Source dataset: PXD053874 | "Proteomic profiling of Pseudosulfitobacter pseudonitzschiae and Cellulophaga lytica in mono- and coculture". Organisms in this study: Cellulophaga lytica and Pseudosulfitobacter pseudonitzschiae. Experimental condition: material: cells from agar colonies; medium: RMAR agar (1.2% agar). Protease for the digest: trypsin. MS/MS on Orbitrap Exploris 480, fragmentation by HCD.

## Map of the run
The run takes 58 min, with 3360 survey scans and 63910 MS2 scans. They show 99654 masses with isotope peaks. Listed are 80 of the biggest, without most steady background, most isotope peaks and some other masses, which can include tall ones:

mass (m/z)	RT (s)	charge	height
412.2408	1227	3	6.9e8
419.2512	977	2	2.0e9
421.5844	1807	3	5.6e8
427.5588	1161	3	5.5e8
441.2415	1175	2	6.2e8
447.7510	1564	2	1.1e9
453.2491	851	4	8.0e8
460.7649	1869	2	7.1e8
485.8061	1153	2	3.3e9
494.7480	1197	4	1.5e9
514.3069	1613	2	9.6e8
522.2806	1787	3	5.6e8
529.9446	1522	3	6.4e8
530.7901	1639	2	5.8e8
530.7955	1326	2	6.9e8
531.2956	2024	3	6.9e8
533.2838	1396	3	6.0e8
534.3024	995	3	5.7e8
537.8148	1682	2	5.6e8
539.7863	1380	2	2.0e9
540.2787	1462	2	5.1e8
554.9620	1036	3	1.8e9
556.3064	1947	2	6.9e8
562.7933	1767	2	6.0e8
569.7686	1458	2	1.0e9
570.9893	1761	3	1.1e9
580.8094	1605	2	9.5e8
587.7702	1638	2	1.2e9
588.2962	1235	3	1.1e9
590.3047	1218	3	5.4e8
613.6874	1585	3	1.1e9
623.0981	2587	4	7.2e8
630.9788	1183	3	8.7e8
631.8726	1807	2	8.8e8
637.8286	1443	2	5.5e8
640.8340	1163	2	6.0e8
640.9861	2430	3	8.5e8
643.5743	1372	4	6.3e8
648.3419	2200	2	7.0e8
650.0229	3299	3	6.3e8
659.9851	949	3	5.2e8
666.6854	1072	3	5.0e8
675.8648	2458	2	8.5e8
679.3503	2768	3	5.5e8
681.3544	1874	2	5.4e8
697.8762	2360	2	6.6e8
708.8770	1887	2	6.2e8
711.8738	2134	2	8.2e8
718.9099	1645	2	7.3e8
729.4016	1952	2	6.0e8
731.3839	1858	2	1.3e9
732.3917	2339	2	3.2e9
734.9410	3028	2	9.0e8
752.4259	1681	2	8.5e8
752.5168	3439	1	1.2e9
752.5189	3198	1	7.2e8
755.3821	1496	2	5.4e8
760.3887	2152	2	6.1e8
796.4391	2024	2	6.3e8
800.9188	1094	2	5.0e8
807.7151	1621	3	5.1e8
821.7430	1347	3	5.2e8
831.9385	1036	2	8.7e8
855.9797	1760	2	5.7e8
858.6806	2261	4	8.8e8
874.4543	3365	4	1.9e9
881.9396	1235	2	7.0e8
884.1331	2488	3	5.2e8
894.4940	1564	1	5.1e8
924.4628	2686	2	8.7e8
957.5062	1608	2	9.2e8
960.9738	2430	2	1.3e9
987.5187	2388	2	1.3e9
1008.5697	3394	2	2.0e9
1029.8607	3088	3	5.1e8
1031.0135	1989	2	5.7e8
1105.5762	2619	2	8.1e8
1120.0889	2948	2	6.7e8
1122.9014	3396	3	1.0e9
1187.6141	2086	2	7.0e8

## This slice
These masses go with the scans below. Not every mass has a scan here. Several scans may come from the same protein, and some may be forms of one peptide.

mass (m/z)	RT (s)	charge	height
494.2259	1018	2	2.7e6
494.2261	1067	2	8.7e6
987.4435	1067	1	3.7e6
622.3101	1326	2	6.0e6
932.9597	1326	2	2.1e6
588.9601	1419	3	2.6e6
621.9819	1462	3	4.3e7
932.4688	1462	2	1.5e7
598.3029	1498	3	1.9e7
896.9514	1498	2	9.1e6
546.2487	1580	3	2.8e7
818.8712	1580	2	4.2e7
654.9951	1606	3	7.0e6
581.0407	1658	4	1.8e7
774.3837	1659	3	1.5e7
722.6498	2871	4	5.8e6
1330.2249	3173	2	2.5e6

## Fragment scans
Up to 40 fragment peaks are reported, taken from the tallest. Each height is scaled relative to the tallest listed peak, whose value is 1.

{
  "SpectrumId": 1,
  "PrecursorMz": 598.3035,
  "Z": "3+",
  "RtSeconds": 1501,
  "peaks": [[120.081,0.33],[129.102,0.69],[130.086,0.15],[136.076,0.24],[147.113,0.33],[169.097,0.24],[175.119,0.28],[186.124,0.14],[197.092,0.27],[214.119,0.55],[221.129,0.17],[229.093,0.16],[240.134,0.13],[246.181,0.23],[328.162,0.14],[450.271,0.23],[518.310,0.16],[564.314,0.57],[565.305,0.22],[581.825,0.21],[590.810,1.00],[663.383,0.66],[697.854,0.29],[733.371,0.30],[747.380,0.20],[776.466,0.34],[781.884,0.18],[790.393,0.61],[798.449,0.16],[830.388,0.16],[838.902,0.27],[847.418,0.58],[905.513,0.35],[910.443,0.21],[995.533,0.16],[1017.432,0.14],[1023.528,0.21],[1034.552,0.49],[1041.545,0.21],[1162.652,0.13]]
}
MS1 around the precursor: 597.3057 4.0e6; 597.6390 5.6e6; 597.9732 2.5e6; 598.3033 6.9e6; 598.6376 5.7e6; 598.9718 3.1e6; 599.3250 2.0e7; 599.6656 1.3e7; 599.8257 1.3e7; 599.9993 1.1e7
Top candidate: VNNACEKEEIVNGFVK
Confidence in the match: highly likely, 90%
Labelled peaks: 120.081 [F immonium] | 129.102 [y1-H2O] | 130.086 [y1-NH3] | 147.113 [y1] | 186.124 [a2] | 197.092 [b2-NH3] | 214.119 [b2] | 229.093 [internal NN] | 246.181 [y2] | 328.162 [b3] | 450.271 [y4] | 564.314 [y5] | 581.825 [y10 2+] | 663.383 [y6] | 697.854 [y12 2+] | 733.371 [y13 2+] | 776.466 [y7] | 781.884 [y14-NH3 2+] | 790.393 [y14 2+] | 838.902 [y15-NH3 2+] | 847.418 [y15 2+] | 905.513 [y8] | 1017.432 [b9] | 1034.552 [y9] | 1162.652 [y10]

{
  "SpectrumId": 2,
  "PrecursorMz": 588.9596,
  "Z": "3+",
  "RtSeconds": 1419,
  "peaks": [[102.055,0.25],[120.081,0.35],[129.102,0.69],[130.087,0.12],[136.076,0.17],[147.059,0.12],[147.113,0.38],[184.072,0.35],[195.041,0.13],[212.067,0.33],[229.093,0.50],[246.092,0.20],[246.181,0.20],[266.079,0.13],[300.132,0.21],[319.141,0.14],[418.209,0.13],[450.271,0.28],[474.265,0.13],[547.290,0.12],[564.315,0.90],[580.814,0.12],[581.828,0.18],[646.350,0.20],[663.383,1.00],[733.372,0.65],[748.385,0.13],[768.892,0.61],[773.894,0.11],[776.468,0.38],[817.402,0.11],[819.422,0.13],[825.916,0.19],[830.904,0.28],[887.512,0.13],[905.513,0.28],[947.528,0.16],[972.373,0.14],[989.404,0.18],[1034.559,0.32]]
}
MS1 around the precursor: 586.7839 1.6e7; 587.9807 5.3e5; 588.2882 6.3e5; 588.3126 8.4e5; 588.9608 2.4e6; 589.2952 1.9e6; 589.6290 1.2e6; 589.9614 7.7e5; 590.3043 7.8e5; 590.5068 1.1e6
Compared with scan 1, this peptide measures about 28.03 Da lighter. Shared peaks include that scan's y2, y4, y5, y6, y7, y8, y9 and y10 2+. Moved by the same mass: scan 1's b3 to 300.132, b9 to 989.404 (b8 here).
Top candidate: NNAC[+71.0371]EKEEIVNGFVK
Confidence in the match: highly likely, 90%
Labelled peaks: 102.055 [E immonium] | 120.081 [F immonium] | 129.102 [y1-H2O] | 130.087 [y1-NH3] | 147.113 [y1] | 212.067 [b2-NH3] | 229.093 [b2] | 246.092 [internal AC[+71.0371]] | 246.181 [y2] | 300.132 [b3] | 319.141 [internal NGF] | 418.209 [internal VNGF] | 450.271 [y4] | 547.290 [y5-NH3] | 564.315 [y5] | 581.828 [y10 2+] | 646.350 [y11 2+] | 663.383 [y6] | 733.372 [y12 2+] | 768.892 [y13 2+] | 776.468 [y7] | 817.402 [y14-NH3 2+] | 825.916 [y14 2+] | 887.512 [y8-H2O] | 905.513 [y8] | 972.373 [b8-NH3] | 989.404 [b8] | 1034.559 [y9]

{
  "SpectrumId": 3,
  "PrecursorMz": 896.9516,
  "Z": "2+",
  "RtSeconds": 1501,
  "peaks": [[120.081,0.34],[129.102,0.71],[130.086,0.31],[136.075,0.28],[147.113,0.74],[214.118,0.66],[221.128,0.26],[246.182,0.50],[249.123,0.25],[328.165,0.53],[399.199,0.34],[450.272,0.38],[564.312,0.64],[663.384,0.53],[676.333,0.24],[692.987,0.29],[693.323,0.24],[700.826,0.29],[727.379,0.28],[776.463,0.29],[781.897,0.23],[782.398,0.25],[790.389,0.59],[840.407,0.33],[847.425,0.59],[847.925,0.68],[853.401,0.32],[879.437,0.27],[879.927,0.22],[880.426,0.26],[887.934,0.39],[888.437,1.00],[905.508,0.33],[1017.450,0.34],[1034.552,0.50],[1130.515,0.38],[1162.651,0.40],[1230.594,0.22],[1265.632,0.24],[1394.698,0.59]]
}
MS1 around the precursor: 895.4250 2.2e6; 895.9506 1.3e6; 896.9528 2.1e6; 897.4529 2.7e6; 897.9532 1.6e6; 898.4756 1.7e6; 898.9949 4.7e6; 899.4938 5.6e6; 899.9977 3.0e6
Same neutral mass as scan 1, at another charge and at about the same time. Recurring here: that scan's y5, y6, y7, y8, y9, y10, y14 2+ and y15 2+.
Top candidate: VNNACEKEEIVNGFVK
Confidence in the match: highly likely, 90%
Labelled peaks: 120.081 [F immonium] | 129.102 [y1-H2O] | 130.086 [y1-NH3] | 147.113 [y1] | 214.118 [b2] | 246.182 [y2] | 328.165 [b3] | 399.199 [b4] | 450.272 [y4] | 564.312 [y5] | 663.384 [y6] | 700.826 [b13 2+] | 776.463 [y7] | 790.389 [y14 2+] | 847.425 [y15 2+] | 847.925 [y15 2+ isotope] | 887.934 [parent-H2O 2+] | 888.437 [parent-NH3 2+] | 905.508 [y8] | 1034.552 [y9] | 1130.515 [b10] | 1162.651 [y10] | 1394.698 [y12]

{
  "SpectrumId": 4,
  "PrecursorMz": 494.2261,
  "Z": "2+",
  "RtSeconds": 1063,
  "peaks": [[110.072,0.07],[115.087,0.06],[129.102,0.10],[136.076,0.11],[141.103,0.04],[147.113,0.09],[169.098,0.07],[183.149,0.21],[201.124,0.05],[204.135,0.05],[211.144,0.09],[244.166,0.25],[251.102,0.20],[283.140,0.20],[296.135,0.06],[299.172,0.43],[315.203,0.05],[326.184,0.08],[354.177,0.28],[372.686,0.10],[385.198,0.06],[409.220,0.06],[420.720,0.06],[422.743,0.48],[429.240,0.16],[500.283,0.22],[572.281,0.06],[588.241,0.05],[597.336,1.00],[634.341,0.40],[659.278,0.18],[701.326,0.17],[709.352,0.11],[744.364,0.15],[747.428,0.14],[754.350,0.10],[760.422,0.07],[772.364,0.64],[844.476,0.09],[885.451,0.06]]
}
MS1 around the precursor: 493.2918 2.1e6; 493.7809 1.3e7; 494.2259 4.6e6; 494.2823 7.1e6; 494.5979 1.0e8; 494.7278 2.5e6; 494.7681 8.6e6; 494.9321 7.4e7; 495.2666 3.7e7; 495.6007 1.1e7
Top candidate: DYDQYVGK
Confidence in the match: highly likely, 90%
Labelled peaks: 129.102 [y1-H2O] | 136.076 [Y immonium] | 147.113 [y1] | 204.135 [y2] | 251.102 [a2] | 709.352 [y6]
Likely also present: LGTHYEALPANAPK/3 at m/z 494.60, with 244.166 [y2] | 315.203 [y3] | 409.220 [b4] | 500.283 [y5] | 572.281 [b5] | 597.336 [y6] | 701.326 [b6] | 772.364 [b7] | 885.451 [b8]

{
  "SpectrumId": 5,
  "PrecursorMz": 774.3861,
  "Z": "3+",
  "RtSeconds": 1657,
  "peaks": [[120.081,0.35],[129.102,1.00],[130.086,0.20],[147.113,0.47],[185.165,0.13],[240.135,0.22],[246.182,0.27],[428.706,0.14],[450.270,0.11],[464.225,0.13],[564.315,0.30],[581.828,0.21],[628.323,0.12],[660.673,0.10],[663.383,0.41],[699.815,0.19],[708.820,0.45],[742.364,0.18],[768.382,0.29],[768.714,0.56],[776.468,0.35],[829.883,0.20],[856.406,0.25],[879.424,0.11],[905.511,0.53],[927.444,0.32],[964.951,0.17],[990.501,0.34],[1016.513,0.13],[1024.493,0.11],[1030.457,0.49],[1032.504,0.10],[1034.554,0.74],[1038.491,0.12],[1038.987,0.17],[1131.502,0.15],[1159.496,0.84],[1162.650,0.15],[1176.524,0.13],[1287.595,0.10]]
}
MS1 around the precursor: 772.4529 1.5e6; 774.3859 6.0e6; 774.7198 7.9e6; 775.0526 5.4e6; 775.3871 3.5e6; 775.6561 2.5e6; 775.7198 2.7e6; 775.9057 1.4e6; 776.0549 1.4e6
Relative to scan 1, the neutral mass is about 528.25 Da heavier. The peaks in common include scan 1's y4, y5, y6, y7, y8, y9, y10 and y10 2+. Moved by the same mass: that scan's b2 to 742.364 (b6 here), b3 to 856.406 (b7 here).
Top candidate: AWDRVNNACEKEEIVNGFVK
Confidence in the match: highly likely, 90%
Labelled peaks: 120.081 [F immonium] | 129.102 [y1-H2O] | 130.086 [y1-NH3] | 147.113 [y1] | 246.182 [y2] | 428.706 [b7 2+] | 450.270 [y4] | 464.225 [b8 2+] | 564.315 [y5] | 581.828 [y10 2+] | 628.323 [b5] | 663.383 [y6] | 699.815 [b12-H2O 2+] | 708.820 [b12 2+] | 742.364 [b6] | 768.382 [parent-H2O 3+] | 768.714 [parent-NH3 3+] | 776.468 [y7] | 829.883 [b14 2+] | 856.406 [b7] | 879.424 [b15 2+] | 905.511 [y8] | 927.444 [b8] | 964.951 [b17 2+] | 1030.457 [b9] | 1034.554 [y9] | 1038.491 [b18 2+] | 1038.987 [b18 2+ isotope] | 1131.502 [a10] | 1159.496 [b10] | 1162.650 [y10] | 1287.595 [b11]

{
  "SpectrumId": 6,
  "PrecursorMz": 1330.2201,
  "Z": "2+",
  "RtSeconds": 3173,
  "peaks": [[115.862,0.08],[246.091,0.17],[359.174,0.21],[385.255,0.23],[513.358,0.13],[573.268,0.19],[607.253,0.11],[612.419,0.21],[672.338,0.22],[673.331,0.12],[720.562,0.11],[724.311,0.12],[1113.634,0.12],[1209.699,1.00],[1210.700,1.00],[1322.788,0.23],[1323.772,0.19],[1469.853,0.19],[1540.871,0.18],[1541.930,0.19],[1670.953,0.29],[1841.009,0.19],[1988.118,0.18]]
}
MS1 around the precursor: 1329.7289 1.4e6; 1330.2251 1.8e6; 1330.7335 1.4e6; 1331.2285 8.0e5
Top candidate: GGMIVDVFGIEAFLPGSQIDVKPIR via the M+1 peak
Confidence in the match: more likely than not, 80%
Labelled peaks: 246.091 [b3] | 359.174 [b4] | 385.255 [y3] | 513.358 [y4] | 573.268 [b6] | 612.419 [y5] | 672.338 [b7] | 1209.699 [y11] | 1210.700 [y11 isotope] | 1322.788 [y12] | 1469.853 [y13] | 1540.871 [y14]

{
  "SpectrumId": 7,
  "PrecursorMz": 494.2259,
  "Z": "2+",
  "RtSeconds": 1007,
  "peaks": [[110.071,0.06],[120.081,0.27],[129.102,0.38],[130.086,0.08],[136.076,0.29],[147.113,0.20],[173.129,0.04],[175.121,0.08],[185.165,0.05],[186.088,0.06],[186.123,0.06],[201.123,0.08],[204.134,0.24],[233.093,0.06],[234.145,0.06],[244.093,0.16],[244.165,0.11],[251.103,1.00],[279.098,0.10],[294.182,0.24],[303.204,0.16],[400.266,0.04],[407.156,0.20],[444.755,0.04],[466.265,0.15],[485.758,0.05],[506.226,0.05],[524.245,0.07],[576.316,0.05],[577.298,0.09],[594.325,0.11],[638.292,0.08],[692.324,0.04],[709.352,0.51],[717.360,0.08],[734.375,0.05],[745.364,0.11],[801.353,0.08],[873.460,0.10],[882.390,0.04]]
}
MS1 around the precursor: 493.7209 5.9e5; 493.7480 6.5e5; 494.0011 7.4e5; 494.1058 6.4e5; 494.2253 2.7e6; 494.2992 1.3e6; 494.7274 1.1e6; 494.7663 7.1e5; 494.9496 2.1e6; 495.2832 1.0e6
The same precursor as scan 4. The peaks in common include scan 4's y1, y2 and y6.
Top candidate: DYDQYVGK
Confidence in the match: almost certain, 99%
Labelled peaks: 129.102 [y1-H2O] | 130.086 [y1-NH3] | 136.076 [Y immonium] | 147.113 [y1] | 186.123 [y2-H2O] | 204.134 [y2] | 244.093 [internal DQ] | 251.103 [a2] | 279.098 [b2] | 303.204 [y3] | 407.156 [internal YDQ] | 466.265 [y4] | 506.226 [internal DQYV] | 577.298 [y5-NH3] | 594.325 [y5] | 692.324 [y6-NH3] | 709.352 [y6]

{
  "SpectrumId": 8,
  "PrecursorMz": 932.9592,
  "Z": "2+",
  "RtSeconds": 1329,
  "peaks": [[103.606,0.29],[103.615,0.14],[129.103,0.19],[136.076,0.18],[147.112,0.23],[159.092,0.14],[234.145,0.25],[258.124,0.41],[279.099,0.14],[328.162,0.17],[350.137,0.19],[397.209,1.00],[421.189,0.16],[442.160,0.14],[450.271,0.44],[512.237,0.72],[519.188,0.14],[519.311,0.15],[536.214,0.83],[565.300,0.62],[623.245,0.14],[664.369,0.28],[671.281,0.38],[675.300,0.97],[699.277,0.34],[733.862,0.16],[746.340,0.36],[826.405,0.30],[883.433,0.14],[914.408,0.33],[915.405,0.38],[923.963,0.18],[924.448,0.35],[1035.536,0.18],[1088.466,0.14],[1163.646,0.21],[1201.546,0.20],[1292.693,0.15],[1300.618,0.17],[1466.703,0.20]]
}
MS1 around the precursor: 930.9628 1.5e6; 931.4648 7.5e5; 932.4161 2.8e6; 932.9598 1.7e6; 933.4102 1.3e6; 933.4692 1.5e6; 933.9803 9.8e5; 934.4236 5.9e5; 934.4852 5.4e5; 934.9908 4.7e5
Compared with scan 1, the neutral mass is about 72.02 Da heavier. Shared peaks include that scan's b3, y1 and y4. Moved by the same mass, divided by the ion's charge: scan 1's y12 2+ to 733.862, y14 2+ to 826.405, y15 2+ to 883.433.
Top candidate: VNNAC[+71.0371]EKEEIVN[+0.9840]GFVK
Confidence in the match: highly likely, 90%
Labelled peaks: 129.103 [y1-H2O] | 147.112 [y1] | 328.162 [b3] | 450.271 [y4] | 565.300 [y5] | 664.369 [y6] | 733.862 [y12 2+] | 826.405 [y14 2+] | 883.433 [y15 2+] | 923.963 [parent-H2O 2+] | 924.448 [parent-NH3 2+] | 1035.536 [y9] | 1088.466 [b9] | 1163.646 [y10] | 1201.546 [b10] | 1292.693 [y11] | 1300.618 [b11] | 1466.703 [y12]

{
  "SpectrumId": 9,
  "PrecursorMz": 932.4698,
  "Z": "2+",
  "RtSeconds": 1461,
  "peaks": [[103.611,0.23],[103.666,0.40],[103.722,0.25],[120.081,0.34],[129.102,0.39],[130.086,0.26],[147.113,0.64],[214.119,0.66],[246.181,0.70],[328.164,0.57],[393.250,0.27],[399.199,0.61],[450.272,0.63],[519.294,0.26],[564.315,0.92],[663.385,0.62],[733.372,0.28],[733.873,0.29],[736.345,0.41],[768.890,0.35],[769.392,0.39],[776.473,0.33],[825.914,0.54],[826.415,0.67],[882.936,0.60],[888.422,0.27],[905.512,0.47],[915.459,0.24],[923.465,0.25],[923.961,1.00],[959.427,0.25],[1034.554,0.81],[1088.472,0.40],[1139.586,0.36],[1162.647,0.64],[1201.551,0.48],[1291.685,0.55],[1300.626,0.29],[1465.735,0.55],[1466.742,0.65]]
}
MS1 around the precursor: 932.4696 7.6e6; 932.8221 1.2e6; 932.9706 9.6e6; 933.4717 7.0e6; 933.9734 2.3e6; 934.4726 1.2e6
Relative to scan 8, this peptide measures about 0.98 Da lighter. Recurring here: that scan's b3, b9, b10, b11, y1 and y4. Shifted by that mass: scan 8's y5 to 564.315, y6 to 663.385, y9 to 1034.554, y10 to 1162.647, y12 to 1465.735.
Top candidate: VNNAC[+71.0371]EKEEIVNGFVK
Confidence in the match: highly likely, 90%
Labelled peaks: 120.081 [F immonium] | 129.102 [y1-H2O] | 130.086 [y1-NH3] | 147.113 [y1] | 214.119 [b2] | 246.181 [y2] | 328.164 [b3] | 393.250 [y3] | 399.199 [b4] | 450.272 [y4] | 564.315 [y5] | 663.385 [y6] | 733.372 [y12 2+] | 733.873 [y12 2+ isotope] | 736.345 [b13 2+] | 768.890 [y13 2+] | 769.392 [y13 2+ isotope] | 776.473 [y7] | 825.914 [y14 2+] | 826.415 [y14 2+ isotope] | 882.936 [y15 2+] | 905.512 [y8] | 923.465 [parent-H2O 2+] | 923.961 [parent-NH3 2+] | 959.427 [b8] | 1034.554 [y9] | 1088.472 [b9] | 1162.647 [y10] | 1201.551 [b10] | 1291.685 [y11] | 1300.626 [b11] | 1465.735 [y12] | 1466.742 [y12 isotope]

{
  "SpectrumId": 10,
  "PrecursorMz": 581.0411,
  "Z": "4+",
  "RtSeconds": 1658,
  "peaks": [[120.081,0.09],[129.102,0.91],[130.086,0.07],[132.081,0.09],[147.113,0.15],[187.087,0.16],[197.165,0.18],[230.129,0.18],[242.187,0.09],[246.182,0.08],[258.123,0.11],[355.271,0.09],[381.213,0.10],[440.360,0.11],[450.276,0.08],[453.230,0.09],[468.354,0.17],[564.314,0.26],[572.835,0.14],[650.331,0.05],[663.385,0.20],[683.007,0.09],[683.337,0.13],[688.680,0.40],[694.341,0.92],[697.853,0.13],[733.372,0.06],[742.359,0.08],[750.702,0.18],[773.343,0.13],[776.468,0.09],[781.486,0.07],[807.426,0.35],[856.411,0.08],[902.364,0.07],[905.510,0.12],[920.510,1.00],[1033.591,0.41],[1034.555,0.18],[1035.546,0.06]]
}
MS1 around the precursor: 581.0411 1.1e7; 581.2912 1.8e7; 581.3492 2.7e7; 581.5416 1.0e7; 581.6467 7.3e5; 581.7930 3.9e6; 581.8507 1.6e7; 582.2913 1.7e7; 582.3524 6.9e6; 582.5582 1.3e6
The same neutral mass as scan 5, in a different charge state and at about the same time. The peaks in common include that scan's y1, y2, y4, y5, y6, y7, y8 and y9.
Top candidate: AWDRVNNACEKEEIVNGFVK
Confidence in the match: highly likely, 90%
Labelled peaks: 120.081 [F immonium] | 129.102 [y1-H2O] | 130.086 [y1-NH3] | 147.113 [y1] | 230.129 [a2] | 246.182 [y2] | 258.123 [b2] | 450.276 [y4] | 564.314 [y5] | 650.331 [y17 3+] | 663.385 [y6] | 688.680 [y18 3+] | 697.853 [y12 2+] | 733.372 [y13 2+] | 742.359 [b6] | 750.702 [y19 3+] | 773.343 [b13 2+] | 776.468 [y7] | 856.411 [b7] | 905.510 [y8] | 1034.555 [y9]

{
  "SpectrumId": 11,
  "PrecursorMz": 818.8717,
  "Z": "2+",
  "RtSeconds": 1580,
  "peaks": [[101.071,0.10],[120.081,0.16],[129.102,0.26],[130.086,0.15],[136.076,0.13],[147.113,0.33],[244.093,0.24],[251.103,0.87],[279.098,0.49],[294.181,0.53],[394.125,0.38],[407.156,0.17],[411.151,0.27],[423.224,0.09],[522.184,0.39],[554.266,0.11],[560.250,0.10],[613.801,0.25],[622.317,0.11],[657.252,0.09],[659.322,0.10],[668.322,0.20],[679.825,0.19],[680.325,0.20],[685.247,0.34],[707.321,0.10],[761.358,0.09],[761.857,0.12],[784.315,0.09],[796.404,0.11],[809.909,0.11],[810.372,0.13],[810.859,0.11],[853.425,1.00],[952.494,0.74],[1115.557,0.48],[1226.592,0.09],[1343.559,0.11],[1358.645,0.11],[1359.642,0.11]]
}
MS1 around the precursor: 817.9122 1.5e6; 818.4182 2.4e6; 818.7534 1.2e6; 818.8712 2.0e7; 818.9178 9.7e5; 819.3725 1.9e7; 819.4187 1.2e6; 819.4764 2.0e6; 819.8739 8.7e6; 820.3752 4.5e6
Relative to scan 4, the neutral mass is about 649.29 Da heavier. Shared peaks include that scan's y1. Shifted by that mass: scan 4's y2 to 853.425 (y7 here), y6 to 1358.645 (y11 here).
Top candidate: DYDQYVGKNMEFK
Confidence in the match: almost certain, 99%
Labelled peaks: 101.071 [Q immonium] | 120.081 [F immonium] | 129.102 [y1-H2O] | 130.086 [y1-NH3] | 136.076 [Y immonium] | 147.113 [y1] | 244.093 [internal DQ] | 251.103 [a2] | 279.098 [b2] | 294.181 [y2] | 394.125 [b3] | 407.156 [internal YDQ] | 423.224 [y3] | 522.184 [b4] | 554.266 [y4] | 613.801 [y10-NH3 2+] | 622.317 [y10 2+] | 657.252 [a5] | 679.825 [y11 2+] | 680.325 [y11 2+ isotope] | 685.247 [b5] | 761.358 [y12 2+] | 761.857 [y12 2+ isotope] | 784.315 [b6] | 796.404 [y6] | 853.425 [y7] | 952.494 [y8] | 1115.557 [y9] | 1226.592 [y10-NH3] | 1343.559 [b11] | 1358.645 [y11] | 1359.642 [y11 isotope]

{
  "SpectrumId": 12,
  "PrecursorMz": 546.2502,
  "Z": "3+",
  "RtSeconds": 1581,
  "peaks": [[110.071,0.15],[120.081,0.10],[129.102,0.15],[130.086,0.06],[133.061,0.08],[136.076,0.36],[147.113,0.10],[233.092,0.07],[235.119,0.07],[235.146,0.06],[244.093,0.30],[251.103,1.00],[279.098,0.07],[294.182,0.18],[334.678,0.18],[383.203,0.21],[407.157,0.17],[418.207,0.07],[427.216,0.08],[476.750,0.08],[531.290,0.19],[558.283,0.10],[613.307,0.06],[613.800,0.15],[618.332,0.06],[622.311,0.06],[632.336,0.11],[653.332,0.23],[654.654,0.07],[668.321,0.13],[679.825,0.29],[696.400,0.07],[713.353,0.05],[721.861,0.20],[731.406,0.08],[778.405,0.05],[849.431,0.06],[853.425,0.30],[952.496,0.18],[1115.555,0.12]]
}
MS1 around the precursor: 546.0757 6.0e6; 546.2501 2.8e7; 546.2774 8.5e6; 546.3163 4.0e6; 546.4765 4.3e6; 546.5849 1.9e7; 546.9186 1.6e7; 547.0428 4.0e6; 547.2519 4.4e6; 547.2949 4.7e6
The same neutral mass as scan 11, in a different charge state and at about the same time. Recurring here: scan 11's b2, y1, y2, y7, y8, y9, y10 2+ and y11 2+.
Top candidate: DYDQYVGKNMEFK
Confidence in the match: almost certain, 99%
Labelled peaks: 120.081 [F immonium] | 129.102 [y1-H2O] | 130.086 [y1-NH3] | 136.076 [Y immonium] | 147.113 [y1] | 244.093 [internal DQ] | 251.103 [a2] | 279.098 [b2] | 294.182 [y2] | 407.157 [internal YDQ] | 418.207 [y7-H2O 2+] | 427.216 [y7 2+] | 476.750 [y8 2+] | 558.283 [y9 2+] | 613.307 [y10-H2O 2+] | 613.800 [y10-NH3 2+] | 622.311 [y10 2+] | 679.825 [y11 2+] | 853.425 [y7] | 952.496 [y8] | 1115.555 [y9]

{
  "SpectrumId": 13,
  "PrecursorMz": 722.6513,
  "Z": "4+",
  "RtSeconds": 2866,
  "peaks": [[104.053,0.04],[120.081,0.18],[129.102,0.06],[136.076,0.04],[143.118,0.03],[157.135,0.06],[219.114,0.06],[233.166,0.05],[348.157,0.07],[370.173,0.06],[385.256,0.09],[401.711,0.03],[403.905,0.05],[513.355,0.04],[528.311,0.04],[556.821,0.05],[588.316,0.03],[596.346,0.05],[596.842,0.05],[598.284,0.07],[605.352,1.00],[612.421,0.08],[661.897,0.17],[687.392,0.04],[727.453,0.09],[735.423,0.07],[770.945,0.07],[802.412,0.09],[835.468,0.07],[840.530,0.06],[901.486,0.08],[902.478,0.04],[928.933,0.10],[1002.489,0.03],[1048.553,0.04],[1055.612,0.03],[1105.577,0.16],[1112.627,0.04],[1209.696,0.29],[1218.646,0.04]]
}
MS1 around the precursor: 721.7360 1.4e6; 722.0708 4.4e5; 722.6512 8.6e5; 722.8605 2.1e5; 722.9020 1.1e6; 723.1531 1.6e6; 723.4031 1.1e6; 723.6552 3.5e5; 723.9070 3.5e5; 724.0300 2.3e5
Top candidate: TKGGMIVDVFGIEAFLPGSQIDVKPIR
Confidence in the match: almost certain, 99%
Labelled peaks: 104.053 [M immonium] | 120.081 [F immonium] | 219.114 [internal AF] | 348.157 [internal EAF] | 370.173 [internal PGSQ] | 385.256 [y3] | 401.711 [b8 2+] | 403.905 [y11 3+] | 513.355 [y4] | 528.311 [y9 2+] | 556.821 [y10 2+] | 588.316 [b6] | 596.346 [y11-H2O 2+] | 596.842 [y11-NH3 2+] | 598.284 [internal PGSQID] | 605.352 [y11 2+] | 612.421 [y5] | 661.897 [y12 2+] | 687.392 [b7] | 727.453 [y6] | 735.423 [y13 2+] | 770.945 [y14 2+] | 802.412 [b8] | 835.468 [y15 2+] | 840.530 [y7] | 901.486 [b9] | 1048.553 [b10] | 1055.612 [y9] | 1105.577 [b11] | 1112.627 [y10] | 1209.696 [y11] | 1218.646 [b12]

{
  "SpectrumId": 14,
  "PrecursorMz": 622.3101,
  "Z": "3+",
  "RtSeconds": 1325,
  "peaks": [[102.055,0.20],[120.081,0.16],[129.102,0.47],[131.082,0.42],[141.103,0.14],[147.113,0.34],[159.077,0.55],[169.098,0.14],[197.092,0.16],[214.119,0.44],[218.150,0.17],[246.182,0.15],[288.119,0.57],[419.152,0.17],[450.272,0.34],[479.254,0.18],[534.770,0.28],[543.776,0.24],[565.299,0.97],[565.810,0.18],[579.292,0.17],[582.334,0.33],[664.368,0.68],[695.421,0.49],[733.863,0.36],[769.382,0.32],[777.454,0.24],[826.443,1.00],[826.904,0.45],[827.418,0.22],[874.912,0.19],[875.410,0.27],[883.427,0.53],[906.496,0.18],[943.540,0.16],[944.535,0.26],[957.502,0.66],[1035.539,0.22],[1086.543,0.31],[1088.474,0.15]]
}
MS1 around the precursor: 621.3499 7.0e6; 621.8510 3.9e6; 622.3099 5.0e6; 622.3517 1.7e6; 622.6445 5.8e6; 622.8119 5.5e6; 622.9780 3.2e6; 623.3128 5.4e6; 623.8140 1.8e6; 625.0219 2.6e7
The same neutral mass as scan 8, in a different charge state and at about the same time. The peaks in common include scan 8's b9, y1, y4, y5, y6, y9, y12 2+ and y15 2+.
Top candidate: VNNAC[+71.0371]EKEEIVN[+0.9840]GFVK
Confidence in the match: highly likely, 90%
Labelled peaks: 102.055 [E immonium] | 120.081 [F immonium] | 129.102 [y1-H2O] | 147.113 [y1] | 197.092 [b2-NH3] | 214.119 [b2] | 246.182 [y2] | 450.272 [y4] | 565.299 [y5] | 664.368 [y6] | 733.863 [y12 2+] | 769.382 [y13 2+] | 777.454 [y7] | 874.912 [y15-NH3 2+] | 875.410 [y15-NH3 2+ isotope] | 883.427 [y15 2+] | 906.496 [y8] | 1035.539 [y9] | 1088.474 [b9]

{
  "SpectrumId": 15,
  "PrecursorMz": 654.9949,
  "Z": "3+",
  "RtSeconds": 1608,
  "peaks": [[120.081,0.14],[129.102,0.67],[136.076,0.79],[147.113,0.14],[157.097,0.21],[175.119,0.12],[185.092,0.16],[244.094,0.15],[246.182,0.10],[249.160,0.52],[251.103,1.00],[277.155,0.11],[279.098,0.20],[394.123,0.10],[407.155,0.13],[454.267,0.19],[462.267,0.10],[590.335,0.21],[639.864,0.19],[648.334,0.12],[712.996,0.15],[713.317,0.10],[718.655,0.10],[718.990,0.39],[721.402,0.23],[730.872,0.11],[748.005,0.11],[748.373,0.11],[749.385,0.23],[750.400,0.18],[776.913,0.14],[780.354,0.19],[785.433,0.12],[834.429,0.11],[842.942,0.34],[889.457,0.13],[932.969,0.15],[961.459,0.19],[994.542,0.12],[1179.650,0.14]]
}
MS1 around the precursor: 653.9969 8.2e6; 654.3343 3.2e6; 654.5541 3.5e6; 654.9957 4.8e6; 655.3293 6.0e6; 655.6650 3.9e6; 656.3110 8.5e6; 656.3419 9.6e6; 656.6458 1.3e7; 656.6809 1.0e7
Compared with scan 11, the neutral mass is about 326.23 Da heavier. Shared peaks include scan 11's b2, b3 and y1. Moved by the same mass, divided by the ion's charge: scan 11's y7 to 1179.650 (y10 here), y10 2+ to 785.433 (y13 2+ here), y11 2+ to 842.942 (y14 2+ here).
Top candidate: DYDQYVGKNMEFKVVK
Confidence in the match: almost certain, 99%
Labelled peaks: 120.081 [F immonium] | 129.102 [y1-H2O] | 136.076 [Y immonium] | 147.113 [y1] | 157.097 [internal VG] | 244.094 [internal DQ] | 246.182 [y2] | 251.103 [a2] | 279.098 [b2] | 394.123 [b3] | 407.155 [internal YDQ] | 590.335 [y10 2+] | 639.864 [y11 2+] | 721.402 [y12 2+] | 776.913 [y13-NH3 2+] | 785.433 [y13 2+] | 834.429 [y14-NH3 2+] | 842.942 [y14 2+] | 994.542 [y8] | 1179.650 [y10]

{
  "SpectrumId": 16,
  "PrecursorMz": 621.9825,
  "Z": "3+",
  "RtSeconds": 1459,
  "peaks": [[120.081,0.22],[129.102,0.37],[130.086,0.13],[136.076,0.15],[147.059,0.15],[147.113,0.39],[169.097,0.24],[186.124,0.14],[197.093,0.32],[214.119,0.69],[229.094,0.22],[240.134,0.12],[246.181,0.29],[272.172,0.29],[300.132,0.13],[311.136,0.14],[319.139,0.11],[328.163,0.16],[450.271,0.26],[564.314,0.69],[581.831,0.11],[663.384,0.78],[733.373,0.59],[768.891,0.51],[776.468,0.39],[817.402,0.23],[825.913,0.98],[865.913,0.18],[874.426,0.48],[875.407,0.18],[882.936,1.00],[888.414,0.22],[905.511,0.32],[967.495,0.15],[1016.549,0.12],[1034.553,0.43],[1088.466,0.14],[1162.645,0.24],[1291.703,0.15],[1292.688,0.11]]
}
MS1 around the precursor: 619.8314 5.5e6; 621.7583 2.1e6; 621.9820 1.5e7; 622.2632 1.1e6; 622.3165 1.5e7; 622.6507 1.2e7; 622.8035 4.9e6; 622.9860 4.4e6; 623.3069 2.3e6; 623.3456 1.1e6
Same neutral mass as scan 9, in a different charge state and at about the same time. The peaks in common include scan 9's y8, y9, y10, y11, y12 2+, y13 2+, y14 2+ and y15 2+.
Top candidate: VNNAC[+71.0371]EKEEIVNGFVK
Confidence in the match: highly likely, 90%
Labelled peaks: 120.081 [F immonium] | 129.102 [y1-H2O] | 130.086 [y1-NH3] | 147.113 [y1] | 186.124 [a2] | 197.093 [b2-NH3] | 214.119 [b2] | 229.094 [internal NN] | 246.181 [y2] | 300.132 [internal NNA] | 311.136 [b3-NH3] | 319.139 [internal NGF] | 328.163 [b3] | 450.271 [y4] | 564.314 [y5] | 581.831 [y10 2+] | 663.384 [y6] | 733.373 [y12 2+] | 768.891 [y13 2+] | 776.468 [y7] | 817.402 [y14-NH3 2+] | 825.913 [y14 2+] | 874.426 [y15-NH3 2+] | 882.936 [y15 2+] | 905.511 [y8] | 1016.549 [y9-H2O] | 1034.553 [y9] | 1088.466 [b9] | 1162.645 [y10] | 1291.703 [y11]

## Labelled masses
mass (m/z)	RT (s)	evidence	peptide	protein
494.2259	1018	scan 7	DYDQYVGK	Small ribosomal subunit protein bS1 (F0RGI8)
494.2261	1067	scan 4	DYDQYVGK	Small ribosomal subunit protein bS1 (F0RGI8)
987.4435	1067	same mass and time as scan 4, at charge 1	DYDQYVGK	Small ribosomal subunit protein bS1 (F0RGI8)
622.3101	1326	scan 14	VNNAC[+71.0371]EKEEIVN[+0.9840]GFVK	Small ribosomal subunit protein bS1 (F0RGI8)
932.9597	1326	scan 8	VNNAC[+71.0371]EKEEIVN[+0.9840]GFVK	Small ribosomal subunit protein bS1 (F0RGI8)
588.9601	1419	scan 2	NNAC[+71.0371]EKEEIVNGFVK	Small ribosomal subunit protein bS1 (F0RGI8)
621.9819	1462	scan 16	VNNAC[+71.0371]EKEEIVNGFVK	Small ribosomal subunit protein bS1 (F0RGI8)
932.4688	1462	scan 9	VNNAC[+71.0371]EKEEIVNGFVK	Small ribosomal subunit protein bS1 (F0RGI8)
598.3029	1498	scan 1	VNNACEKEEIVNGFVK	Small ribosomal subunit protein bS1 (F0RGI8)
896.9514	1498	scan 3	VNNACEKEEIVNGFVK	Small ribosomal subunit protein bS1 (F0RGI8)
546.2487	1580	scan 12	DYDQYVGKNMEFK	Small ribosomal subunit protein bS1 (F0RGI8)
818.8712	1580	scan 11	DYDQYVGKNMEFK	Small ribosomal subunit protein bS1 (F0RGI8)
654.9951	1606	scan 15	DYDQYVGKNMEFKVVK	Small ribosomal subunit protein bS1 (F0RGI8)
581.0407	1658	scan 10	AWDRVNNACEKEEIVNGFVK	Small ribosomal subunit protein bS1 (F0RGI8)
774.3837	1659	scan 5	AWDRVNNACEKEEIVNGFVK	Small ribosomal subunit protein bS1 (F0RGI8)
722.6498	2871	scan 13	TKGGMIVDVFGIEAFLPGSQIDVKPIR	Small ribosomal subunit protein bS1 (F0RGI8)
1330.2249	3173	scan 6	GGMIVDVFGIEAFLPGSQIDVKPIR via the M+1 peak (uncertain)	Small ribosomal subunit protein bS1 (F0RGI8), if the peptide is right

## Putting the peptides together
- Scans 1, 2, 3, 4, 5, 7, 8, 9, 10, 11, 12, 13, 14, 15 and 16: 7 peptides of Small ribosomal subunit protein bS1 (Celly_0178, F0RGI8). These scans cover residues 139-158 and 161-203 of its 610 residues. Scan 6 may belong here too.